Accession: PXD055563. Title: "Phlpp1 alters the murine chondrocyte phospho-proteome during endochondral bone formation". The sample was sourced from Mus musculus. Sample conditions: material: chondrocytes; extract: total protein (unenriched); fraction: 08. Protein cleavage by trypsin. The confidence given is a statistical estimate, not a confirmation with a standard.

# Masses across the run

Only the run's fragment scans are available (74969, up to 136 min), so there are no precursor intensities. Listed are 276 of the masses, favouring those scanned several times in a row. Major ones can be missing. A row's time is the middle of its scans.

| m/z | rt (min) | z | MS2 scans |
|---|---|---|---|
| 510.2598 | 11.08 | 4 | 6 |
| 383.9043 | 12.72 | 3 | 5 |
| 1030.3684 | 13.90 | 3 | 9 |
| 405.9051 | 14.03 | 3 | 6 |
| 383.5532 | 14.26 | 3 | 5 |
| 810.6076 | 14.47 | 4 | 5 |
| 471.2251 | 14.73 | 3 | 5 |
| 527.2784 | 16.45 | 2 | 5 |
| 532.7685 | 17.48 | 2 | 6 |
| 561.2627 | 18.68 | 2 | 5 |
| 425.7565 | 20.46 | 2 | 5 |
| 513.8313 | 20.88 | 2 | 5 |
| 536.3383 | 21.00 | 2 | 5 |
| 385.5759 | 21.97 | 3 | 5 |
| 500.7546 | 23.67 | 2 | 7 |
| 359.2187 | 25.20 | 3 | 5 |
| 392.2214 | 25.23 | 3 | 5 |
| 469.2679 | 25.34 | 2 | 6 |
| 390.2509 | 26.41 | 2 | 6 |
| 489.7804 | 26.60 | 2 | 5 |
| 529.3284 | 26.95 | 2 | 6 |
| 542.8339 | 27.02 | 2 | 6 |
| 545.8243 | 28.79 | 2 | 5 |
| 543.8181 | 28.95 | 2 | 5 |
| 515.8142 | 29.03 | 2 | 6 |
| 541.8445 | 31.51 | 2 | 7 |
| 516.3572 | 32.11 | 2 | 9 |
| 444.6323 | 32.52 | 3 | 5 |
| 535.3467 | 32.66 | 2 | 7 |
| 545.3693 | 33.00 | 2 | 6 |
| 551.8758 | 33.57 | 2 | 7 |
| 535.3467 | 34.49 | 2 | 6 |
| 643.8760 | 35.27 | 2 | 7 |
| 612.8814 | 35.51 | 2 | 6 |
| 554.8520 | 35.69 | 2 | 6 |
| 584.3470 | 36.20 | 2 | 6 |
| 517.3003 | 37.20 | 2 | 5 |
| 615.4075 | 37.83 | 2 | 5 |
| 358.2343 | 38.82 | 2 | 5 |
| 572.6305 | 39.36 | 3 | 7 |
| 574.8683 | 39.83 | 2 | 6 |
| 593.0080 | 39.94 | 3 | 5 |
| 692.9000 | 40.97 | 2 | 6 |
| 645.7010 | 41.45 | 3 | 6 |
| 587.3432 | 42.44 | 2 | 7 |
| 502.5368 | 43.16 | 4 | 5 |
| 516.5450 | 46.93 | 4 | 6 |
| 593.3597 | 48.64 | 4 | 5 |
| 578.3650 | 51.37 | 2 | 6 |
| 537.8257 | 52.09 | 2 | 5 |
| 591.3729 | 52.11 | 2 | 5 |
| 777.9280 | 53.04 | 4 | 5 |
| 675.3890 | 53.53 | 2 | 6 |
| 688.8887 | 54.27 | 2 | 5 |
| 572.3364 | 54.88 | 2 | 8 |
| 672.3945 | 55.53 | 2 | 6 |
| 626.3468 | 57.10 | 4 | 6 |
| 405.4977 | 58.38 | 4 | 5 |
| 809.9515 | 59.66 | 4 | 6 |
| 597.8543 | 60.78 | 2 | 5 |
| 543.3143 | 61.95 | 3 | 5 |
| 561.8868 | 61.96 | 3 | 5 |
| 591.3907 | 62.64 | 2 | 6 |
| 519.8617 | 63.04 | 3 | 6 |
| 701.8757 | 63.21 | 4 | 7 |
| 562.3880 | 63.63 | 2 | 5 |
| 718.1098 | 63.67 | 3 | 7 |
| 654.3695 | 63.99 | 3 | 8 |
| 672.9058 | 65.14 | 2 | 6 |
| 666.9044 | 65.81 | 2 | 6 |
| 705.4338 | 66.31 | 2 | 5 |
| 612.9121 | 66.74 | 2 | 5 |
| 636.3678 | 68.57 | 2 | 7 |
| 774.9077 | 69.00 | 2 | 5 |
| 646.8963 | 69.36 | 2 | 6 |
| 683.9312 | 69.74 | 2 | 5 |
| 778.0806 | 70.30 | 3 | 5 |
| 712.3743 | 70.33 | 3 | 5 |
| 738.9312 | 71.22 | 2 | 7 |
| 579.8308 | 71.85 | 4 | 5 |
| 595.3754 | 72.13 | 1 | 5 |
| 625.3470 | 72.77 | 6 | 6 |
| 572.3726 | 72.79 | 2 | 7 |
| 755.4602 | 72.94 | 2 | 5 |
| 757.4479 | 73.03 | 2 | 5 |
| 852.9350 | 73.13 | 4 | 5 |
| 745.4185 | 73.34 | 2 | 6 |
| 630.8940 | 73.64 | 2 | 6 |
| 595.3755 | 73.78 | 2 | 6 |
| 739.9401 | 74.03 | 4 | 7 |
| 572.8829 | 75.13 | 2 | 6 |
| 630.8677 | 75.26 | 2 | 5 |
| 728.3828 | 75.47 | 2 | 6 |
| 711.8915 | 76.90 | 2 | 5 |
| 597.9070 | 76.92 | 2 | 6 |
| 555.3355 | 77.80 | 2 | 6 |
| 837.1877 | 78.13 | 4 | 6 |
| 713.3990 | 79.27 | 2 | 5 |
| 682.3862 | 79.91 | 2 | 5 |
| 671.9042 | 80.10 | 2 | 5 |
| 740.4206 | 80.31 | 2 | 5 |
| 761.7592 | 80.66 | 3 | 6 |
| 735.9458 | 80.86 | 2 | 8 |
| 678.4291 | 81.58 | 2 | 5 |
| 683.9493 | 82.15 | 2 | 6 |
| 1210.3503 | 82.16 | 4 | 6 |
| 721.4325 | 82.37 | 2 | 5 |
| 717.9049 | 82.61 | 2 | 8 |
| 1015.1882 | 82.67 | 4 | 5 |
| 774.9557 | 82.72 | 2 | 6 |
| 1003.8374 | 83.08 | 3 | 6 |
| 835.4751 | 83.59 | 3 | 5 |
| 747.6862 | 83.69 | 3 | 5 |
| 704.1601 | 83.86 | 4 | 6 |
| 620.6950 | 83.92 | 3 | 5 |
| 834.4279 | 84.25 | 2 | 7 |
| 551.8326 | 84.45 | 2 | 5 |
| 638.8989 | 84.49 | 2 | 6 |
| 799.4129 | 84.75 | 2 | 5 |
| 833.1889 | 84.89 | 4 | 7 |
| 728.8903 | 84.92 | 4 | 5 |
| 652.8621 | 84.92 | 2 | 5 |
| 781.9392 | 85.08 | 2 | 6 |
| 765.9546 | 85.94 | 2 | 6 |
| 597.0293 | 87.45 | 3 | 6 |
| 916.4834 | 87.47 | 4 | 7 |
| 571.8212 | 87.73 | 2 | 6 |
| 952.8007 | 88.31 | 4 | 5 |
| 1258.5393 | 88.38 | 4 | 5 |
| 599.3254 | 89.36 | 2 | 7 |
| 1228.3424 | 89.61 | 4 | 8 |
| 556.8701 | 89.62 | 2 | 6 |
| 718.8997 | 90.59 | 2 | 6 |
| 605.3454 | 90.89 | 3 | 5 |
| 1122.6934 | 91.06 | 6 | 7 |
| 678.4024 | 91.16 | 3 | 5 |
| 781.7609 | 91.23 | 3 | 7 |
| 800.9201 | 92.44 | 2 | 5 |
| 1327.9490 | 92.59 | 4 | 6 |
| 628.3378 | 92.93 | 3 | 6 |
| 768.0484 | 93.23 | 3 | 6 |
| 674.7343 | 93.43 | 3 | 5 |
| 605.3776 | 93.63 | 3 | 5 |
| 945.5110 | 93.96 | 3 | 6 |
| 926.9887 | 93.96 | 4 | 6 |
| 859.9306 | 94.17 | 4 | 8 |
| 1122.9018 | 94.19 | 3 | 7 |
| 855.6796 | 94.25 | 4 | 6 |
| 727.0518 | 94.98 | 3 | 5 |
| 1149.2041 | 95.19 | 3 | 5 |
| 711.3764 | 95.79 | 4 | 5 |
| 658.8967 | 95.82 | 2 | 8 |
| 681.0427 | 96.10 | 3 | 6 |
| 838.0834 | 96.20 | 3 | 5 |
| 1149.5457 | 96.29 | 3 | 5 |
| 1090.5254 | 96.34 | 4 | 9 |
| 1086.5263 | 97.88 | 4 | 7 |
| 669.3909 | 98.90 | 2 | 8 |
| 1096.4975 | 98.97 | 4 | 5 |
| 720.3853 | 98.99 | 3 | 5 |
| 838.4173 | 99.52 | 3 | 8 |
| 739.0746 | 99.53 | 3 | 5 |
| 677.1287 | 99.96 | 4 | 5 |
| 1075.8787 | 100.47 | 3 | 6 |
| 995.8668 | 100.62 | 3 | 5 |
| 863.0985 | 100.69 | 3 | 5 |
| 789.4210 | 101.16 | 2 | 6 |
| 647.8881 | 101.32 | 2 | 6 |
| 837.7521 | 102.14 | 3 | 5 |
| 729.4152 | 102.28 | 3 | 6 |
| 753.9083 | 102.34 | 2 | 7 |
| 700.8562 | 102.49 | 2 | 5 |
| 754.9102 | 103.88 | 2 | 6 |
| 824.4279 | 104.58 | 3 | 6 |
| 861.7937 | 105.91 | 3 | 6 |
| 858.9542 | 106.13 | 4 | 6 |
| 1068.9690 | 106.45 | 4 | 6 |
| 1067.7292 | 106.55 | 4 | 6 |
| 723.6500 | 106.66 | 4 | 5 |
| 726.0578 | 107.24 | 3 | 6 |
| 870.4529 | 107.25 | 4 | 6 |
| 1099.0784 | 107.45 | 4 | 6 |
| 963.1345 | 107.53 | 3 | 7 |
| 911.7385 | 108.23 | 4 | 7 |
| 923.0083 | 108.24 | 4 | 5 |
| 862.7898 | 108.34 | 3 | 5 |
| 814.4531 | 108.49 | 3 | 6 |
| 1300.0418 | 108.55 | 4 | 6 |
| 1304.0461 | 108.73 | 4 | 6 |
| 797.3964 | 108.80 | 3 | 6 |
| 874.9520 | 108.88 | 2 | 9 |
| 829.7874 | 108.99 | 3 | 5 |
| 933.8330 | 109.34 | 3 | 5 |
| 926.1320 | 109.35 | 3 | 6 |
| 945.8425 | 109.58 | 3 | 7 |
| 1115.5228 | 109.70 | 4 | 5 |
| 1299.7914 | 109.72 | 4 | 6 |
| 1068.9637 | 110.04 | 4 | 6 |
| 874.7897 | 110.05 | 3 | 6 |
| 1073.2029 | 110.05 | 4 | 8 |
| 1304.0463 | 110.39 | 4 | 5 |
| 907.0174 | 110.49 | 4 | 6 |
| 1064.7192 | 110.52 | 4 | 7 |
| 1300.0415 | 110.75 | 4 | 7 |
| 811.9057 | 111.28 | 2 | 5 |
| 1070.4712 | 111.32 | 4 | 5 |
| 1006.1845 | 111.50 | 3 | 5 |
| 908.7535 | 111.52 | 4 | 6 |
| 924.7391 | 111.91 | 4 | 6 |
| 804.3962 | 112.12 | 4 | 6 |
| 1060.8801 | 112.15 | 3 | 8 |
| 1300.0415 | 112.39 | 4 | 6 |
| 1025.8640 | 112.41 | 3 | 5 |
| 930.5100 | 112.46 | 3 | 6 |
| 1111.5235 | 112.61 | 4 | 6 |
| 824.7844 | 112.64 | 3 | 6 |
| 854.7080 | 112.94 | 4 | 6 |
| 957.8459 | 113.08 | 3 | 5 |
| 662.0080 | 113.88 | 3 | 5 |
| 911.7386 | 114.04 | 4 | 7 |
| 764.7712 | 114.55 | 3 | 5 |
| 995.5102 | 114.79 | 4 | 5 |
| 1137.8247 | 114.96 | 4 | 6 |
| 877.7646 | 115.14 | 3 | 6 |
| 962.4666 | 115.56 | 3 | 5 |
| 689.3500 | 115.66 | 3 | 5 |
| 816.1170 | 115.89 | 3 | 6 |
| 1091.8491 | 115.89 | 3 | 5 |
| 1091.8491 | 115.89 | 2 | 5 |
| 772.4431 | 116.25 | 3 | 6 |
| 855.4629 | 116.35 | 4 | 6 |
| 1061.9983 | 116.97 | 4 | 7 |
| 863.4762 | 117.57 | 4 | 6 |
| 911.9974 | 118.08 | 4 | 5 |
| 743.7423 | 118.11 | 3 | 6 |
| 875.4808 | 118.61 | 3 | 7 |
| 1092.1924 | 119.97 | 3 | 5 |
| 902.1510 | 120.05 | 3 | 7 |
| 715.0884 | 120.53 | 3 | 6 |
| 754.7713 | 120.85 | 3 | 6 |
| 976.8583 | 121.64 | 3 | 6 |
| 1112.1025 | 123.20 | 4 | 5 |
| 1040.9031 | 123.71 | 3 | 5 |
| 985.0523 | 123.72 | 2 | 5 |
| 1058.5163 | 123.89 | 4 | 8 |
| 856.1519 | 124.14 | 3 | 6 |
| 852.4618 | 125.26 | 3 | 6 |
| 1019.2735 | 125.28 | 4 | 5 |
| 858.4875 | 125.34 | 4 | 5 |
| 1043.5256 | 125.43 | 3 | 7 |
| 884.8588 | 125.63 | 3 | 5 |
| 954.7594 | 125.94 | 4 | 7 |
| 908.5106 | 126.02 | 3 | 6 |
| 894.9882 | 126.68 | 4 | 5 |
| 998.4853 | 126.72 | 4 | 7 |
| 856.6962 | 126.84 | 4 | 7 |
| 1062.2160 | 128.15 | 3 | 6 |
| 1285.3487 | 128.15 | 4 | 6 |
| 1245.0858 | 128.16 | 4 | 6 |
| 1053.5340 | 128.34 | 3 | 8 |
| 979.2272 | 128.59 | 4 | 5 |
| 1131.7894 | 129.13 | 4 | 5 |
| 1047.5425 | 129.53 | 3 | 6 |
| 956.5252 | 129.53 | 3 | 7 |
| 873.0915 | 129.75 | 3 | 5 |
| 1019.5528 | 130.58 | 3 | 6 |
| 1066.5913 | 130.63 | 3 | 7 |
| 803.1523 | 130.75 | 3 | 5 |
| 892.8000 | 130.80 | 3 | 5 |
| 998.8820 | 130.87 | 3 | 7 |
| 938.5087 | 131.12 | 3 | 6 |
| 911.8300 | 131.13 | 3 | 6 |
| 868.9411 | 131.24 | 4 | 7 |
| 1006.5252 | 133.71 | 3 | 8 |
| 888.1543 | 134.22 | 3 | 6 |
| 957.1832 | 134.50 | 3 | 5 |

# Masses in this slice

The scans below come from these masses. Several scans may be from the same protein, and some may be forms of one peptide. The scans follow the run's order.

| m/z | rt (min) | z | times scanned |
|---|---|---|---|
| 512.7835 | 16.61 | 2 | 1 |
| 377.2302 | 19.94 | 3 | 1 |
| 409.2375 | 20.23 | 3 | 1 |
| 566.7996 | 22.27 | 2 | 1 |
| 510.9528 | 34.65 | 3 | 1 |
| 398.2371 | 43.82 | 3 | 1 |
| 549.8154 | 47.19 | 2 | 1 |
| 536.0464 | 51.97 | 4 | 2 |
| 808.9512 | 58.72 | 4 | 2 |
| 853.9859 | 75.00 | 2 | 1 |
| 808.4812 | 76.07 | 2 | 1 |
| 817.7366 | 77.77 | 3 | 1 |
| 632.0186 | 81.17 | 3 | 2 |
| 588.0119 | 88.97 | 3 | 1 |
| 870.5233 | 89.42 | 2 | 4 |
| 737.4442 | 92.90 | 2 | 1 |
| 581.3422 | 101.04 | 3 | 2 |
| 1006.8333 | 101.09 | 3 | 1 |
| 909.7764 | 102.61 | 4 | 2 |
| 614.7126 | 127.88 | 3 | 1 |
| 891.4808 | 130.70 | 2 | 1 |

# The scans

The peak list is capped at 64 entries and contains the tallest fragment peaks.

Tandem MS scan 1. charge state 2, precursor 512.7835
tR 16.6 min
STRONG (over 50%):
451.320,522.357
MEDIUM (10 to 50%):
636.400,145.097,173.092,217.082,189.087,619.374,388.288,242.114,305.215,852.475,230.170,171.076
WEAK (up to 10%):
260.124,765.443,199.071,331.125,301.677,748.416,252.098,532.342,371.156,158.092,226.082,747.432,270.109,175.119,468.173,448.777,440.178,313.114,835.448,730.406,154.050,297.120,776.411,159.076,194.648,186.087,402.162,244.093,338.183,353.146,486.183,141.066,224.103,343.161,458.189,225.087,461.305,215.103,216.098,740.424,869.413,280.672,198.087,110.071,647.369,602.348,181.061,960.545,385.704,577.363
Sequence: TASENAK[+304.2071]
Match confidence: firm
Fragment assignments: 451.32 = y1, 522.36 = y2, 636.40 = y3, 765.44 = y4, 852.48 = y5, 173.09 = b2, 260.12 = b3, 619.37 = y3-NH3, 747.43 = y4-H2O, 748.42 = y4-NH3, 835.45 = y5-NH3, 242.11 = b3-H2O, 371.16 = b4-H2O, 486.18 = b5-NH3, 145.10 = a2, 141.07 = int(AS-H2O), 158.09 = int(NA-CO), 159.08 = int(AS), 186.09 = int(NA), 189.09 = int(SE-CO), 199.07 = int(SE-H2O), 216.10 = int(EN-CO), 217.08 = int(SE), 226.08 = int(EN-H2O), 244.09 = int(EN), 313.11 = int(SEN-H2O), 331.13 = int(SEN), 402.16 = int(ASEN), 305.22 = tag ion

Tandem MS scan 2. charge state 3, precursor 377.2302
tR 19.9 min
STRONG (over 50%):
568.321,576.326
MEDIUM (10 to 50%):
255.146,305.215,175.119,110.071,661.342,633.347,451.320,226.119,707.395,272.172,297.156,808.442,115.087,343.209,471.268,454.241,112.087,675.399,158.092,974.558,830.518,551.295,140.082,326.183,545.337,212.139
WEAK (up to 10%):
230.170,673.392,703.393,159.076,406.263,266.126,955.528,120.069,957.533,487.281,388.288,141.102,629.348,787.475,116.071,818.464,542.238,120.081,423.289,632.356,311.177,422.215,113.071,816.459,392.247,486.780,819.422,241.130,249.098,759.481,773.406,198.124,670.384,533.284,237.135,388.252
Sequence: [+304.2071]-TRPQAPR
Match confidence: firm
Fragment assignments: 175.12 = y1, 272.17 = y2, 343.21 = y3, 471.27 = y4, 568.32 = y5, 406.26 = b1, 787.48 = b4, 158.09 = y1-NH3, 255.15 = y2-NH3, 326.18 = y3-NH3, 454.24 = y4-NH3, 551.30 = y5-NH3, 707.40 = y6-NH3, 545.34 = b2-NH3, 759.48 = a4, 297.16 = int(PQA), 112.09 = immonium R-NH3, 305.22 = tag ion

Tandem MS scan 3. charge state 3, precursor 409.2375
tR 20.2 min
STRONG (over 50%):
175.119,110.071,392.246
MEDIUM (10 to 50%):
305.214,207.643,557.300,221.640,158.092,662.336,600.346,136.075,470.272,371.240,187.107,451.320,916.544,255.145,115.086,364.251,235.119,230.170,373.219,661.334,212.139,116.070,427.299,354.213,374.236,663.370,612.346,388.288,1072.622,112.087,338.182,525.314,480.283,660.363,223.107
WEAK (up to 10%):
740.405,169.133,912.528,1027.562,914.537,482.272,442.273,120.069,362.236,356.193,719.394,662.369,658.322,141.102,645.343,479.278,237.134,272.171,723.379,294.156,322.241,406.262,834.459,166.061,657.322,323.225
Sequence: [+304.2071]-SPHTQPVR
Match confidence: good
Fragment assignments: 175.12 = y1, 371.24 = y3, 600.35 = y5, 834.46 = y7, 392.25 = b1, 158.09 = y1-NH3, 354.21 = y3-NH3, 482.27 = y4-NH3, 719.39 = y6-H2O, 364.25 = a1, 110.07 = immonium H, 112.09 = immonium R-NH3, 305.21 = tag ion

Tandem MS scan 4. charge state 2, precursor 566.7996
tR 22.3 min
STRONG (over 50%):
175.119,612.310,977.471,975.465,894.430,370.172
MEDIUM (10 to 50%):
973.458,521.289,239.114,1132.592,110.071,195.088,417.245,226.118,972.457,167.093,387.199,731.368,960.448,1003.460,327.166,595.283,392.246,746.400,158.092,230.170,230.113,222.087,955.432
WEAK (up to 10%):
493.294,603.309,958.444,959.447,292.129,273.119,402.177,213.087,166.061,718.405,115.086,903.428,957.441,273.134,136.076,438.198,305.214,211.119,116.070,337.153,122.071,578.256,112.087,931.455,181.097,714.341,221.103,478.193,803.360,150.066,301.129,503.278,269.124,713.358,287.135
Sequence: [+304.2071]-SEPQPDR
Match confidence: firm
Fragment assignments: 175.12 = y1, 387.20 = y3, 612.31 = y5, 392.25 = b1, 521.29 = b2, 746.40 = b4, 158.09 = y1-NH3, 273.12 = y2-NH3, 370.17 = y3-NH3, 595.28 = y5-NH3, 503.28 = b2-H2O, 493.29 = a2, 718.41 = a4, 1132.59 = p, 438.20 = int(PQPD), 112.09 = immonium R-NH3, 305.21 = tag ion

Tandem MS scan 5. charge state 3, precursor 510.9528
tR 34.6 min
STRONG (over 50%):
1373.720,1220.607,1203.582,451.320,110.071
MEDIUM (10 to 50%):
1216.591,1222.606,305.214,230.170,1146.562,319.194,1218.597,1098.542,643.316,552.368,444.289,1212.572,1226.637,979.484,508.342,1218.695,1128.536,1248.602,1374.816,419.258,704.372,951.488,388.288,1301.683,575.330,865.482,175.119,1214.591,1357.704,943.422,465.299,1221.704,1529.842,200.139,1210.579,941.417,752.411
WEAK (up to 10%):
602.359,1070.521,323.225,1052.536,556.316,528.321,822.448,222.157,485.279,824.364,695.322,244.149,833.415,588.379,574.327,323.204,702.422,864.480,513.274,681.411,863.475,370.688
Sequence: [+304.2071]-RMEEETK[+304.2071]
Match confidence: good
Fragment assignments: 451.32 = y1, 552.37 = y2, 681.41 = y3, 979.48 = b5, 575.33 = b2-NH3, 704.37 = b3-NH3, 833.42 = b4-NH3, 951.49 = a5, 305.21 = tag ion

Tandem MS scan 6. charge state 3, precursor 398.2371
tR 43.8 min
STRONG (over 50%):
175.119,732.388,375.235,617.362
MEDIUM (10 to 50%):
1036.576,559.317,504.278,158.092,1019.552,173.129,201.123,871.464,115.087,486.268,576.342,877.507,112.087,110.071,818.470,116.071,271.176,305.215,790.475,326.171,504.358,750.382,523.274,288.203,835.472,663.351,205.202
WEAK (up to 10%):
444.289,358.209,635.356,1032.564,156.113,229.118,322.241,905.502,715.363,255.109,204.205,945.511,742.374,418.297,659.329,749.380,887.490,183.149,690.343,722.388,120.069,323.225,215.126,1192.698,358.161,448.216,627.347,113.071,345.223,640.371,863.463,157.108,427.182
Sequence: [+304.2071]-RDLESLR
Match confidence: firm
Fragment assignments: 175.12 = y1, 288.20 = y2, 375.24 = y3, 504.28 = y4, 617.36 = y5, 732.39 = y6, 576.34 = b2, 818.47 = b4, 905.50 = b5, 157.11 = y1-H2O, 158.09 = y1-NH3, 271.18 = y2-NH3, 358.21 = y3-NH3, 486.27 = y4-H2O, 715.36 = y6-NH3, 559.32 = b2-NH3, 887.49 = b5-H2O, 790.48 = a4, 877.51 = a5, 1192.70 = p, 173.13 = int(SL-CO), 201.12 = int(SL), 229.12 = int(DL), 358.16 = int(DLE), 112.09 = immonium R-NH3, 305.22 = tag ion

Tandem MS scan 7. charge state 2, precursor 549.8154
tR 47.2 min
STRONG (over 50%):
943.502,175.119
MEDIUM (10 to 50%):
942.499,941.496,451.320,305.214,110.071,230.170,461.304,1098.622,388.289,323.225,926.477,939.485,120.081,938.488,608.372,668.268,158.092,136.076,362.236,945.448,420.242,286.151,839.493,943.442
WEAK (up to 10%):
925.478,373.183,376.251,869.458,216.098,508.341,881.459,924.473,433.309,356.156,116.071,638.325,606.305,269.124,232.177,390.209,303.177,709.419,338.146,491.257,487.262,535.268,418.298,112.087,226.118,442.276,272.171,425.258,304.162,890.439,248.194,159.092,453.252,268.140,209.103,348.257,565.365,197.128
Sequence: [+304.2071]-GVFTSQR
Match confidence: firm
Fragment assignments: 175.12 = y1, 303.18 = y2, 390.21 = y3, 491.26 = y4, 638.33 = y5, 362.24 = b1, 461.30 = b2, 608.37 = b3, 709.42 = b4, 158.09 = y1-NH3, 286.15 = y2-NH3, 373.18 = y3-NH3, 433.31 = a2, 1098.62 = p, 112.09 = immonium R-NH3, 120.08 = immonium F, 305.21 = tag ion

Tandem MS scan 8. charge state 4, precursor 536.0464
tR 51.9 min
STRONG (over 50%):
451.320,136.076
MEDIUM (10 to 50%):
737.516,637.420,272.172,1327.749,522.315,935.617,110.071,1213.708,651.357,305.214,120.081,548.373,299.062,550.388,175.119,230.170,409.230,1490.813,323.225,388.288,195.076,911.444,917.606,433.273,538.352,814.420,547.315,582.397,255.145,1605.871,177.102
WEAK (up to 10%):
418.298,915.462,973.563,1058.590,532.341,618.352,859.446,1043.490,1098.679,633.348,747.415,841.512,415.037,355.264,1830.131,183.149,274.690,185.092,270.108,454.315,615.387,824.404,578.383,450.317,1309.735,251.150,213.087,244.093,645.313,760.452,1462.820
Sequence: [+304.2071]-K[+304.2071]PTYDNYELHPR
Match confidence: firm
Fragment assignments: 175.12 = y1, 272.17 = y2, 409.23 = y3, 522.32 = y4, 651.36 = y5, 814.42 = y6, 1043.49 = y8, 737.52 = b1, 935.62 = b3, 1098.68 = b4, 1213.71 = b5, 1327.75 = b6, 1490.81 = b7, 255.15 = y2-NH3, 633.35 = y5-H2O, 911.44 = y7-NH3, 917.61 = b3-H2O, 1309.74 = b6-H2O, 1462.82 = a7, 251.15 = int(LH), 110.07 = immonium H, 136.08 = immonium Y, 305.21 = tag ion

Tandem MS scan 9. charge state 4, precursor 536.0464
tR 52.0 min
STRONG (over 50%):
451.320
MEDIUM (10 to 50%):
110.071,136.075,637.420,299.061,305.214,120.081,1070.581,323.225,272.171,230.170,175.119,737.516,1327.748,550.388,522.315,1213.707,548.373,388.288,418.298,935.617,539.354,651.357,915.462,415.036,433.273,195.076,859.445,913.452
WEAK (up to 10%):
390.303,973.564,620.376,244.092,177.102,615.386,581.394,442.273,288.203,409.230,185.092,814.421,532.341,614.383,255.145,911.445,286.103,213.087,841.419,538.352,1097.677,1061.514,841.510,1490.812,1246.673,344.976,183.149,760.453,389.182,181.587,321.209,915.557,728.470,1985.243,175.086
The same precursor as scan 8 and at about the same time. Shared peaks include that scan's b6, b7, y1, y2, y3, y4, y5 and y6.
Sequence: [+304.2071]-K[+304.2071]PTYDNYELHPR
Match confidence: firm
Fragment assignments: 175.12 = y1, 272.17 = y2, 409.23 = y3, 522.32 = y4, 651.36 = y5, 814.42 = y6, 737.52 = b1, 935.62 = b3, 1213.71 = b5, 1327.75 = b6, 1490.81 = b7, 255.15 = y2-NH3, 911.45 = y7-NH3, 110.07 = immonium H, 136.08 = immonium Y, 305.21 = tag ion

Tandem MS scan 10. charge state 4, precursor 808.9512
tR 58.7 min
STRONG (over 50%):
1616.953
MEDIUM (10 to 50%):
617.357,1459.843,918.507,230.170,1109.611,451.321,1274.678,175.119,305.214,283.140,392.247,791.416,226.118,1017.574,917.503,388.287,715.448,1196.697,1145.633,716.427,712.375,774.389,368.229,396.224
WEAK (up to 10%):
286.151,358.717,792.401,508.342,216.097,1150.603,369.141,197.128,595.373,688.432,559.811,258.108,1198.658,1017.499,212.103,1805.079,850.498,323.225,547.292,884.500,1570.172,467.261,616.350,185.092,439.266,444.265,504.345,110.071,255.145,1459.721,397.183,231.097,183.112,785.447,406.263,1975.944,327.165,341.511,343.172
Sequence: [+304.2071]-SPQVTTENITTNTK[+304.2071]PQTSTSGK[+304.2071]
Match confidence: good
Fragment assignments: 451.32 = y1, 508.34 = y2, 595.37 = y3, 884.50 = y6, 1109.61 = y8, 392.25 = b1, 617.36 = b3, 716.43 = b4, 688.43 = a4, 327.17 = int(PQT), 305.21 = tag ion

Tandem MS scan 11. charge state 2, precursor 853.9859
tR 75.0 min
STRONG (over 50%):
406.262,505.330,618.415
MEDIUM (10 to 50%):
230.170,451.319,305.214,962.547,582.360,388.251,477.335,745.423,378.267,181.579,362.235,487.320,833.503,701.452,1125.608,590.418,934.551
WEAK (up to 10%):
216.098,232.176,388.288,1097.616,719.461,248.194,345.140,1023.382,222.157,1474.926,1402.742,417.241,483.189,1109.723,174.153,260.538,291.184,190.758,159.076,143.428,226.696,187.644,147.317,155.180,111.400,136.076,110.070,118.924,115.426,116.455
Sequence: [+304.2071]-TVITNEYMK[+304.2071]
Match confidence: firm
Fragment assignments: 451.32 = y1, 582.36 = y2, 745.42 = y3, 406.26 = b1, 505.33 = b2, 618.42 = b3, 719.46 = b4, 833.50 = b5, 962.55 = b6, 1125.61 = b7, 487.32 = b2-H2O, 701.45 = b4-H2O, 378.27 = a1, 477.34 = a2, 590.42 = a3, 934.55 = a6, 1097.62 = a7, 216.10 = int(TN), 345.14 = int(TNE), 136.08 = immonium Y, 305.21 = tag ion

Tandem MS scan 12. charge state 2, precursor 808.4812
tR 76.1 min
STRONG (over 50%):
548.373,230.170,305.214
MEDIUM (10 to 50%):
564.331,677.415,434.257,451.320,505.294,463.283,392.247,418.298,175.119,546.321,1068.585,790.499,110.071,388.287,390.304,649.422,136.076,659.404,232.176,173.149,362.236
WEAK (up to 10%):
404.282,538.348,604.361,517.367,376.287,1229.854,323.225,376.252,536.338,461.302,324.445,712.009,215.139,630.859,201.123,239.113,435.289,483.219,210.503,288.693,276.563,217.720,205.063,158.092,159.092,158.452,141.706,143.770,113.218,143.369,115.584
Sequence: [+304.2071]-SATIIYDPK[+304.2071]
Match confidence: firm
Fragment assignments: 451.32 = y1, 548.37 = y2, 392.25 = b1, 463.28 = b2, 564.33 = b3, 677.42 = b4, 790.50 = b5, 1068.59 = b7, 546.32 = b3-H2O, 659.40 = b4-H2O, 435.29 = a2, 536.34 = a3, 649.42 = a4, 215.14 = int(TI), 136.08 = immonium Y, 305.21 = tag ion

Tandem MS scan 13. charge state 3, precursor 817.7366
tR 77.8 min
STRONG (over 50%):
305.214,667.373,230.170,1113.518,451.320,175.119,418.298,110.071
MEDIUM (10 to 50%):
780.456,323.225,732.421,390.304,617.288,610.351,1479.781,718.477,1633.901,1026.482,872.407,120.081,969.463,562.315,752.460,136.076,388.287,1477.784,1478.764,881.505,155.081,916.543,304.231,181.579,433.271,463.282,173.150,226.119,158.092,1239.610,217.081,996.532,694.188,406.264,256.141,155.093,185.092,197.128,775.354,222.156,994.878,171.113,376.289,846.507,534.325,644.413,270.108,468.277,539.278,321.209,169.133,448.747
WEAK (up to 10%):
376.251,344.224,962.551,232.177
Sequence: [+304.2071]-SAFGLTDDQVSGPPSAPTEDR
Match confidence: firm
Fragment assignments: 175.12 = y1, 617.29 = y5, 775.35 = y7, 872.41 = y8, 969.46 = y9, 1026.48 = y10, 1113.52 = y11, 463.28 = b2, 610.35 = b3, 667.37 = b4, 780.46 = b5, 881.51 = b6, 996.53 = b7, 1239.61 = b9, 158.09 = y1-NH3, 752.46 = a5, 120.08 = immonium F, 305.21 = tag ion

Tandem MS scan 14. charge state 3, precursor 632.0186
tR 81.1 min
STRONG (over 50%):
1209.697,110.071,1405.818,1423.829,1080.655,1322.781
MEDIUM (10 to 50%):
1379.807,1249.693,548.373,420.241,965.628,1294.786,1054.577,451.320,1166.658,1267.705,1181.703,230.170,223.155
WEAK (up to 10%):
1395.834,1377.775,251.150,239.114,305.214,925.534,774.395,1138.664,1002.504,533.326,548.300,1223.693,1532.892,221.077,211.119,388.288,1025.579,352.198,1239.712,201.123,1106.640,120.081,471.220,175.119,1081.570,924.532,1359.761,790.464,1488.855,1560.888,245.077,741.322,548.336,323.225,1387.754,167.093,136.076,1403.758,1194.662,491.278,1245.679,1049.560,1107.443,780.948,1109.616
Sequence: [+304.2071]-DIK[+304.2071]DEITHISD
Match confidence: firm
Fragment assignments: 221.08 = y2, 471.22 = y4, 420.24 = b1, 533.33 = b2, 965.63 = b3, 1080.66 = b4, 1209.70 = b5, 1322.78 = b6, 1423.83 = b7, 1560.89 = b8, 780.95 = b8 2+, 1405.82 = b7-H2O, 1181.70 = a5, 1294.79 = a6, 1395.83 = a7, 1532.89 = a8, 201.12 = int(IS), 211.12 = int(TH-CO), 223.16 = int(HI-CO), 239.11 = int(TH), 245.08 = int(DE), 251.15 = int(HI), 352.20 = int(ITH), 548.34 = int(K[+304.2071]D), 790.46 = int(IK[+304.2071]DE), 110.07 = immonium H, 305.21 = tag ion

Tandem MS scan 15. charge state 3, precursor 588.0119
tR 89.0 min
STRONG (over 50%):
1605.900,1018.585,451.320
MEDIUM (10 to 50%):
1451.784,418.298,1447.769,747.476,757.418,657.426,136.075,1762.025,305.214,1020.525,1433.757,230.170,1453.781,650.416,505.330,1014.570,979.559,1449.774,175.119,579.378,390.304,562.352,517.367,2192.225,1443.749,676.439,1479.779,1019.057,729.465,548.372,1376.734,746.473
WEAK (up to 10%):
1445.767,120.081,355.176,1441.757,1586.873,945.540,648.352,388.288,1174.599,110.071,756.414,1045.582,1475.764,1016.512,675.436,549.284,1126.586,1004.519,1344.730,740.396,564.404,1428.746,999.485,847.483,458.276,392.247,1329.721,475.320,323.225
Sequence: [+304.2071]-LLSNDEVTIK[+304.2071] with a sodium ion in place of a proton (+21.982 Da) (unlocalised)
Match confidence: tentative
Fragment assignments: 451.32 = y1, 564.40 = y2, 458.28 = y5 2+, 1344.73 = y9, 418.30 = b1, 847.48 = b5, 390.30 = a1, 1762.03 = p, 305.21 = tag ion

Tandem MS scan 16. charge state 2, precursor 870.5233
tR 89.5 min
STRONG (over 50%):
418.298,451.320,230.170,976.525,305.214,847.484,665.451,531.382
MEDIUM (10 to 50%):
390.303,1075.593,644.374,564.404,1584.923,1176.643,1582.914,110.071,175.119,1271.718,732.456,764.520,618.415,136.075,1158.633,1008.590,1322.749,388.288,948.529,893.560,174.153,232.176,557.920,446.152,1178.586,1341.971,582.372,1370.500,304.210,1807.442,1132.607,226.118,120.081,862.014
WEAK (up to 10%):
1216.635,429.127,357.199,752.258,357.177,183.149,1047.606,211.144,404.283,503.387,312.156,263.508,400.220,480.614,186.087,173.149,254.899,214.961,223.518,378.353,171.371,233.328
Sequence: [+304.2071]-LLSNDEVTIK[+304.2071]
Match confidence: firm
Fragment assignments: 451.32 = y1, 564.40 = y2, 665.45 = y3, 764.52 = y4, 893.56 = y5, 1008.59 = y6, 1322.75 = y9, 418.30 = b1, 531.38 = b2, 618.42 = b3, 732.46 = b4, 847.48 = b5, 976.53 = b6, 1075.59 = b7, 1176.64 = b8, 1158.63 = b8-H2O, 1271.72 = b9-H2O, 390.30 = a1, 503.39 = a2, 948.53 = a6, 1047.61 = a7, 862.01 = p-NH3 2+, 446.15 = int(SNDE), 305.21 = tag ion

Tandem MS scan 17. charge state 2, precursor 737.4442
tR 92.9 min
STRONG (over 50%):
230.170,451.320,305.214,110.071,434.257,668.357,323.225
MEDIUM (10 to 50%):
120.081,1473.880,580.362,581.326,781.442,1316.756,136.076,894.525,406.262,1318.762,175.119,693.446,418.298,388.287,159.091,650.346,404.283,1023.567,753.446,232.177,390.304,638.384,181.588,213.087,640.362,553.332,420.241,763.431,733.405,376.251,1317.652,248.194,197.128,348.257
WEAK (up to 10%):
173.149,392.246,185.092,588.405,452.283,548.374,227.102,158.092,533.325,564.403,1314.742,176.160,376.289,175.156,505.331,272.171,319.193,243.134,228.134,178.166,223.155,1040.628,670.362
Sequence: [+304.2071]-EFSILEK[+304.2071]
Match confidence: firm
Fragment assignments: 451.32 = y1, 580.36 = y2, 693.45 = y3, 1040.63 = y6, 434.26 = b1, 581.33 = b2, 668.36 = b3, 781.44 = b4, 894.53 = b5, 1023.57 = b6, 650.35 = b3-H2O, 763.43 = b4-H2O, 406.26 = a1, 553.33 = a2, 640.36 = a3, 753.45 = a4, 1473.88 = p, 120.08 = immonium F, 305.21 = tag ion

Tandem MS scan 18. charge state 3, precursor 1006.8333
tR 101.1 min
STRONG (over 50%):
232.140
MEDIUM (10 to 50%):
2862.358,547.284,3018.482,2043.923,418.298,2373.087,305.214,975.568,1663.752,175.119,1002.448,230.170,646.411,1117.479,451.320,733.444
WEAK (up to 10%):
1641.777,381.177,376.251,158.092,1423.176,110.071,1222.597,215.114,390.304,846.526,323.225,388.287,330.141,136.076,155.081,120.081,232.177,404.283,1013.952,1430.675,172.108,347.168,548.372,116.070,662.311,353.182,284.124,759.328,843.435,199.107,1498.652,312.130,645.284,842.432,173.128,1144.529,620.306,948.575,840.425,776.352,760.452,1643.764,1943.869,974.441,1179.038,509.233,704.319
Sequence: [+304.2071]-LLDSLEPPGEPGPSTSIPENDTVDGR with a sodium ion in place of a proton (+21.982 Da) (unlocalised)
Match confidence: good
Fragment assignments: 175.12 = y1, 232.14 = y2, 347.17 = y3, 547.28 = y5, 662.31 = y6, 776.35 = y7, 1002.45 = y9, 1641.78 = y16, 2043.92 = y20, 2373.09 = y23, 418.30 = b1, 646.41 = b3, 733.44 = b4, 846.53 = b5, 975.57 = b6, 158.09 = y1-NH3, 215.11 = y2-NH3, 330.14 = y3-NH3, 645.28 = y6-NH3, 759.33 = y7-NH3, 1013.95 = y20-NH3 2+, 390.30 = a1, 3018.48 = p, 155.08 = int(PG), 381.18 = int(EPPG), 305.21 = tag ion

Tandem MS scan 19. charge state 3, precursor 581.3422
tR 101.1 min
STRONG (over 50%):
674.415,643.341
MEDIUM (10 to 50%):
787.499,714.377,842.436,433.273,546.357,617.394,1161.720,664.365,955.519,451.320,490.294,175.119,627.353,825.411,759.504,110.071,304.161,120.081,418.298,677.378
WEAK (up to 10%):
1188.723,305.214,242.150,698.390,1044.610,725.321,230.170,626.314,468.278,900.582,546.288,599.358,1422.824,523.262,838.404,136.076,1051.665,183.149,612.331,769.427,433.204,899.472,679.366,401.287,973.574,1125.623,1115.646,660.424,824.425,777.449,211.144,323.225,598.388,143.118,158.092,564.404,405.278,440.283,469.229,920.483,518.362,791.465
Sequence: [+304.2071]-QLAGILQAPLEER
Match confidence: firm
Fragment assignments: 175.12 = y1, 304.16 = y2, 433.20 = y3, 546.29 = y4, 643.34 = y5, 714.38 = y6, 842.44 = y7, 955.52 = y8, 1125.62 = y10, 433.27 = b1, 546.36 = b2, 617.39 = b3, 674.42 = b4, 787.50 = b5, 900.58 = b6, 158.09 = y1-NH3, 626.31 = y5-NH3, 824.43 = y7-H2O, 825.41 = y7-NH3, 405.28 = a1, 518.36 = a2, 759.50 = a5, 183.15 = int(PL-CO), 211.14 = int(PL), 242.15 = int(LQ), 469.23 = int(PLEE), 305.21 = tag ion

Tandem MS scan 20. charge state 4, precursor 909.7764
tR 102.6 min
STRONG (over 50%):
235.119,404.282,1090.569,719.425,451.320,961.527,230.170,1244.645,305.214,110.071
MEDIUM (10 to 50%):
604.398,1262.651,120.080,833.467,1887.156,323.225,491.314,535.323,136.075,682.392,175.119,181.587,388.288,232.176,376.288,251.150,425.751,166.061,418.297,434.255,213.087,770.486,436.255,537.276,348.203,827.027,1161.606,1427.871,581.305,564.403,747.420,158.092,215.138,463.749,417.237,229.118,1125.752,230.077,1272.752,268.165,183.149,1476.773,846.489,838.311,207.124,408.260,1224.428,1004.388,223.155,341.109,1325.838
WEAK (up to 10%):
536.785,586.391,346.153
Sequence: [+304.2071]-VSLDNQEATIVFQPHLITAEEIK[+304.2071]K[+304.2071]
Match confidence: firm
Fragment assignments: 451.32 = y1, 1125.75 = y4, 1325.84 = y6, 770.49 = y8 2+, 827.03 = y9 2+, 1887.16 = y11, 404.28 = b1, 491.31 = b2, 604.40 = b3, 719.43 = b4, 833.47 = b5, 961.53 = b6, 1090.57 = b7, 1161.61 = b8, 1262.65 = b9, 586.39 = b3-H2O, 1244.65 = b9-H2O, 376.29 = a1, 207.12 = int(PH-CO), 215.14 = int(TI), 223.16 = int(HL-CO), 229.12 = int(LD), 230.08 = int(DN), 235.12 = int(PH), 251.15 = int(HL), 348.20 = int(PHL), 110.07 = immonium H, 120.08 = immonium F, 305.21 = tag ion

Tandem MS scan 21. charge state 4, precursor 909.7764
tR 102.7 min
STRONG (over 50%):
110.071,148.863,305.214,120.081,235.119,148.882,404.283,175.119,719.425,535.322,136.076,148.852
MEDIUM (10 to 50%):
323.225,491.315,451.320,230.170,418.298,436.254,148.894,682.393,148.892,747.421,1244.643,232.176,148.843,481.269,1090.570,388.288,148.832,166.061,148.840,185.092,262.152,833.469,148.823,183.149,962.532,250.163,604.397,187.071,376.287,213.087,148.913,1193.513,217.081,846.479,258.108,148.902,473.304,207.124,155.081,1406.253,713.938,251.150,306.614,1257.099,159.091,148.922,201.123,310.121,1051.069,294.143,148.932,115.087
Same precursor as scan 20 and at about the same time. Shared peaks include scan 20's b1, b2, b3, b4, b5, b7 and y1.
Sequence: [+304.2071]-VSLDNQEATIVFQPHLITAEEIK[+304.2071]K[+304.2071]
Match confidence: good
Fragment assignments: 451.32 = y1, 713.94 = y7 2+, 404.28 = b1, 491.32 = b2, 604.40 = b3, 719.43 = b4, 833.47 = b5, 1090.57 = b7, 473.30 = b2-H2O, 1244.64 = b9-H2O, 376.29 = a1, 110.07 = immonium H, 120.08 = immonium F, 305.21 = tag ion

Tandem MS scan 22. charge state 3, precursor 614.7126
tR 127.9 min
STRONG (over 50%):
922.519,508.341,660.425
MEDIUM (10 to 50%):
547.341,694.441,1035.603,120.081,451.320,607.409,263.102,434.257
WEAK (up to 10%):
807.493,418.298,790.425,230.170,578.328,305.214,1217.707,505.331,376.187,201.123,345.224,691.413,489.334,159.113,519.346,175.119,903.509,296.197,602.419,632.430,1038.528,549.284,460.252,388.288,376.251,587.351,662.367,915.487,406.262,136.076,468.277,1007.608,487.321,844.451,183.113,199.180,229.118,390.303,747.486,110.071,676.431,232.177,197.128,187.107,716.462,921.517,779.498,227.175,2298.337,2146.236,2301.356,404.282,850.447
Sequence: [+304.2071]-EIIFDLLSVGK[+304.2071]
Match confidence: firm
Fragment assignments: 451.32 = y1, 508.34 = y2, 607.41 = y3, 694.44 = y4, 434.26 = b1, 547.34 = b2, 660.43 = b3, 807.49 = b4, 922.52 = b5, 1035.60 = b6, 676.43 = y4-H2O, 1217.71 = b8-H2O, 406.26 = a1, 519.35 = a2, 632.43 = a3, 779.50 = a4, 1007.61 = a6, 159.11 = int(SV-CO), 183.11 = int(LS-H2O), 187.11 = int(SV), 199.18 = int(II-CO), 201.12 = int(LS), 227.18 = int(II), 229.12 = int(DL), 263.10 = int(FD), 376.19 = int(IFD), 120.08 = immonium F, 305.21 = tag ion

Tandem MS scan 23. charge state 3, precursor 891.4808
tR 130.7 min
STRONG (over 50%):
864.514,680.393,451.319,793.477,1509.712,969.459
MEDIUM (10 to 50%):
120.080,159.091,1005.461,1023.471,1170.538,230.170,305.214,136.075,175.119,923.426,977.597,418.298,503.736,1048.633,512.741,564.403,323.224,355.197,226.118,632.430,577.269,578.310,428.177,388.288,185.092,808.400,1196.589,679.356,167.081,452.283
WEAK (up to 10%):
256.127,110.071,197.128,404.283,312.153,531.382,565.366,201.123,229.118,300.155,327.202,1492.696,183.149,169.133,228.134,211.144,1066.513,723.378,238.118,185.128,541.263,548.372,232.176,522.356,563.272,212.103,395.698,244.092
Sequence: [+304.2071]-FLDLALALPSENLPQFQMYR picked at isotope +2
Match confidence: firm
Fragment assignments: 175.12 = y1, 969.46 = y7, 1196.59 = y9, 1509.71 = y12, 452.28 = b1, 565.37 = b2, 680.39 = b3, 793.48 = b4, 864.51 = b5, 977.60 = b6, 1048.63 = b7, 1492.70 = y12-NH3, 167.08 = int(PS-H2O), 183.15 = int(LP-CO), 185.09 = int(PS), 185.13 = int(LA), 201.12 = int(LD-CO), 211.14 = int(LP), 226.12 = int(PQ), 228.13 = int(NL), 229.12 = int(LD), 244.09 = int(EN), 300.16 = int(DLA), 428.18 = int(PSEN), 541.26 = int(PSENL), 120.08 = immonium F, 136.08 = immonium Y, 305.21 = tag ion

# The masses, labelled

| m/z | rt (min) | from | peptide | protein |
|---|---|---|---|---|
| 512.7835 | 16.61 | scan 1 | TASENAK[+304.2071] | Ikbip |
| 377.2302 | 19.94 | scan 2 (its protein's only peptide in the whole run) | [+304.2071]-TRPQAPR | Lnpk (rests on one peptide) |
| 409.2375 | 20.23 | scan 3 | [+304.2071]-SPHTQPVR | Mki67 |
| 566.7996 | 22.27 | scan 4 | [+304.2071]-SEPQPDR | Mki67 |
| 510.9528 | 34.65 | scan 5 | [+304.2071]-RMEEETK[+304.2071] | Pitpna |
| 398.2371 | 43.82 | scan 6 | [+304.2071]-RDLESLR | Txndc5 |
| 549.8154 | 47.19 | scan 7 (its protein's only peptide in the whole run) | [+304.2071]-GVFTSQR | Plec (rests on one peptide) |
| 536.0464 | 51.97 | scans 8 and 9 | [+304.2071]-K[+304.2071]PTYDNYELHPR | Atp7a |
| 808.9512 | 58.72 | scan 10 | [+304.2071]-SPQVTTENITTNTK[+304.2071]PQTSTSGK[+304.2071] | Mki67 |
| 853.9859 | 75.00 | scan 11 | [+304.2071]-TVITNEYMK[+304.2071] | Pitpna |
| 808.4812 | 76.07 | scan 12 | [+304.2071]-SATIIYDPK[+304.2071] | Atp7a |
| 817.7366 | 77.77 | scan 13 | [+304.2071]-SAFGLTDDQVSGPPSAPTEDR | Tfg |
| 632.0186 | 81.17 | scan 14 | [+304.2071]-DIK[+304.2071]DEITHISD | Ikbip |
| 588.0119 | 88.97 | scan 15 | [+304.2071]-LLSNDEVTIK[+304.2071] and a sodium ion in place of a proton (+21.982 Da), position not fixed by the fragments (only a guess) | Tfg, if the peptide is right |
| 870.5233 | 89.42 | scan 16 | [+304.2071]-LLSNDEVTIK[+304.2071] | Tfg |
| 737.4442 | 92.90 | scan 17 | [+304.2071]-EFSILEK[+304.2071] | Mki67 |
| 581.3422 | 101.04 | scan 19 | [+304.2071]-QLAGILQAPLEER | Vps36 |
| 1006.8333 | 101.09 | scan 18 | [+304.2071]-LLDSLEPPGEPGPSTSIPENDTVDGR plus a sodium ion in place of a proton (+21.982 Da), site not determined | Tfg |
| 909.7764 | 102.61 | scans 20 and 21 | [+304.2071]-VSLDNQEATIVFQPHLITAEEIK[+304.2071]K[+304.2071] | Atp7a |
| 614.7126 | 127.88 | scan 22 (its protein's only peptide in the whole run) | [+304.2071]-EIIFDLLSVGK[+304.2071] | Fryl (rests on one peptide) |
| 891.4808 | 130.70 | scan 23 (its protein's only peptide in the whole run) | [+304.2071]-FLDLALALPSENLPQFQMYR picked at isotope +2 | Dop1a (rests on one peptide) |

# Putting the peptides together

- Scans 1 and 14: 2 peptides of Isoform 2 of Inhibitor of nuclear factor kappa-B kinase-interacting protein (Ikbip, Q9DBZ1-2). These scans cover residues 228-234 and 335-345 of its 345 residues.
- Scans 3, 4, 10 and 17: 4 peptides of Proliferation marker protein Ki-67 (Mki67, E9PVX6). These scans cover residues 250-256, 1000-1021, 1114-1121 and 1851-1857 of its 3177 residues.
- Scans 5 and 11: 2 peptides of Phosphatidylinositol transfer protein alpha isoform (Pitpna, P53810). These scans cover residues 97-105 and 246-252 of its 271 residues.
- Scans 8, 9, 12, 20 and 21: 3 peptides of Copper-transporting ATPase 1 (Atp7a, Q64430). These scans cover residues 47-55, 204-227 and 1403-1414 of its 1491 residues.
- Scans 13, 16 and 18: 3 peptides of TFG protein (Tfg, Q9Z1A1). These scans cover residues 48-57, 119-144 and 184-204 of its 397 residues. Scan 15 may belong here too.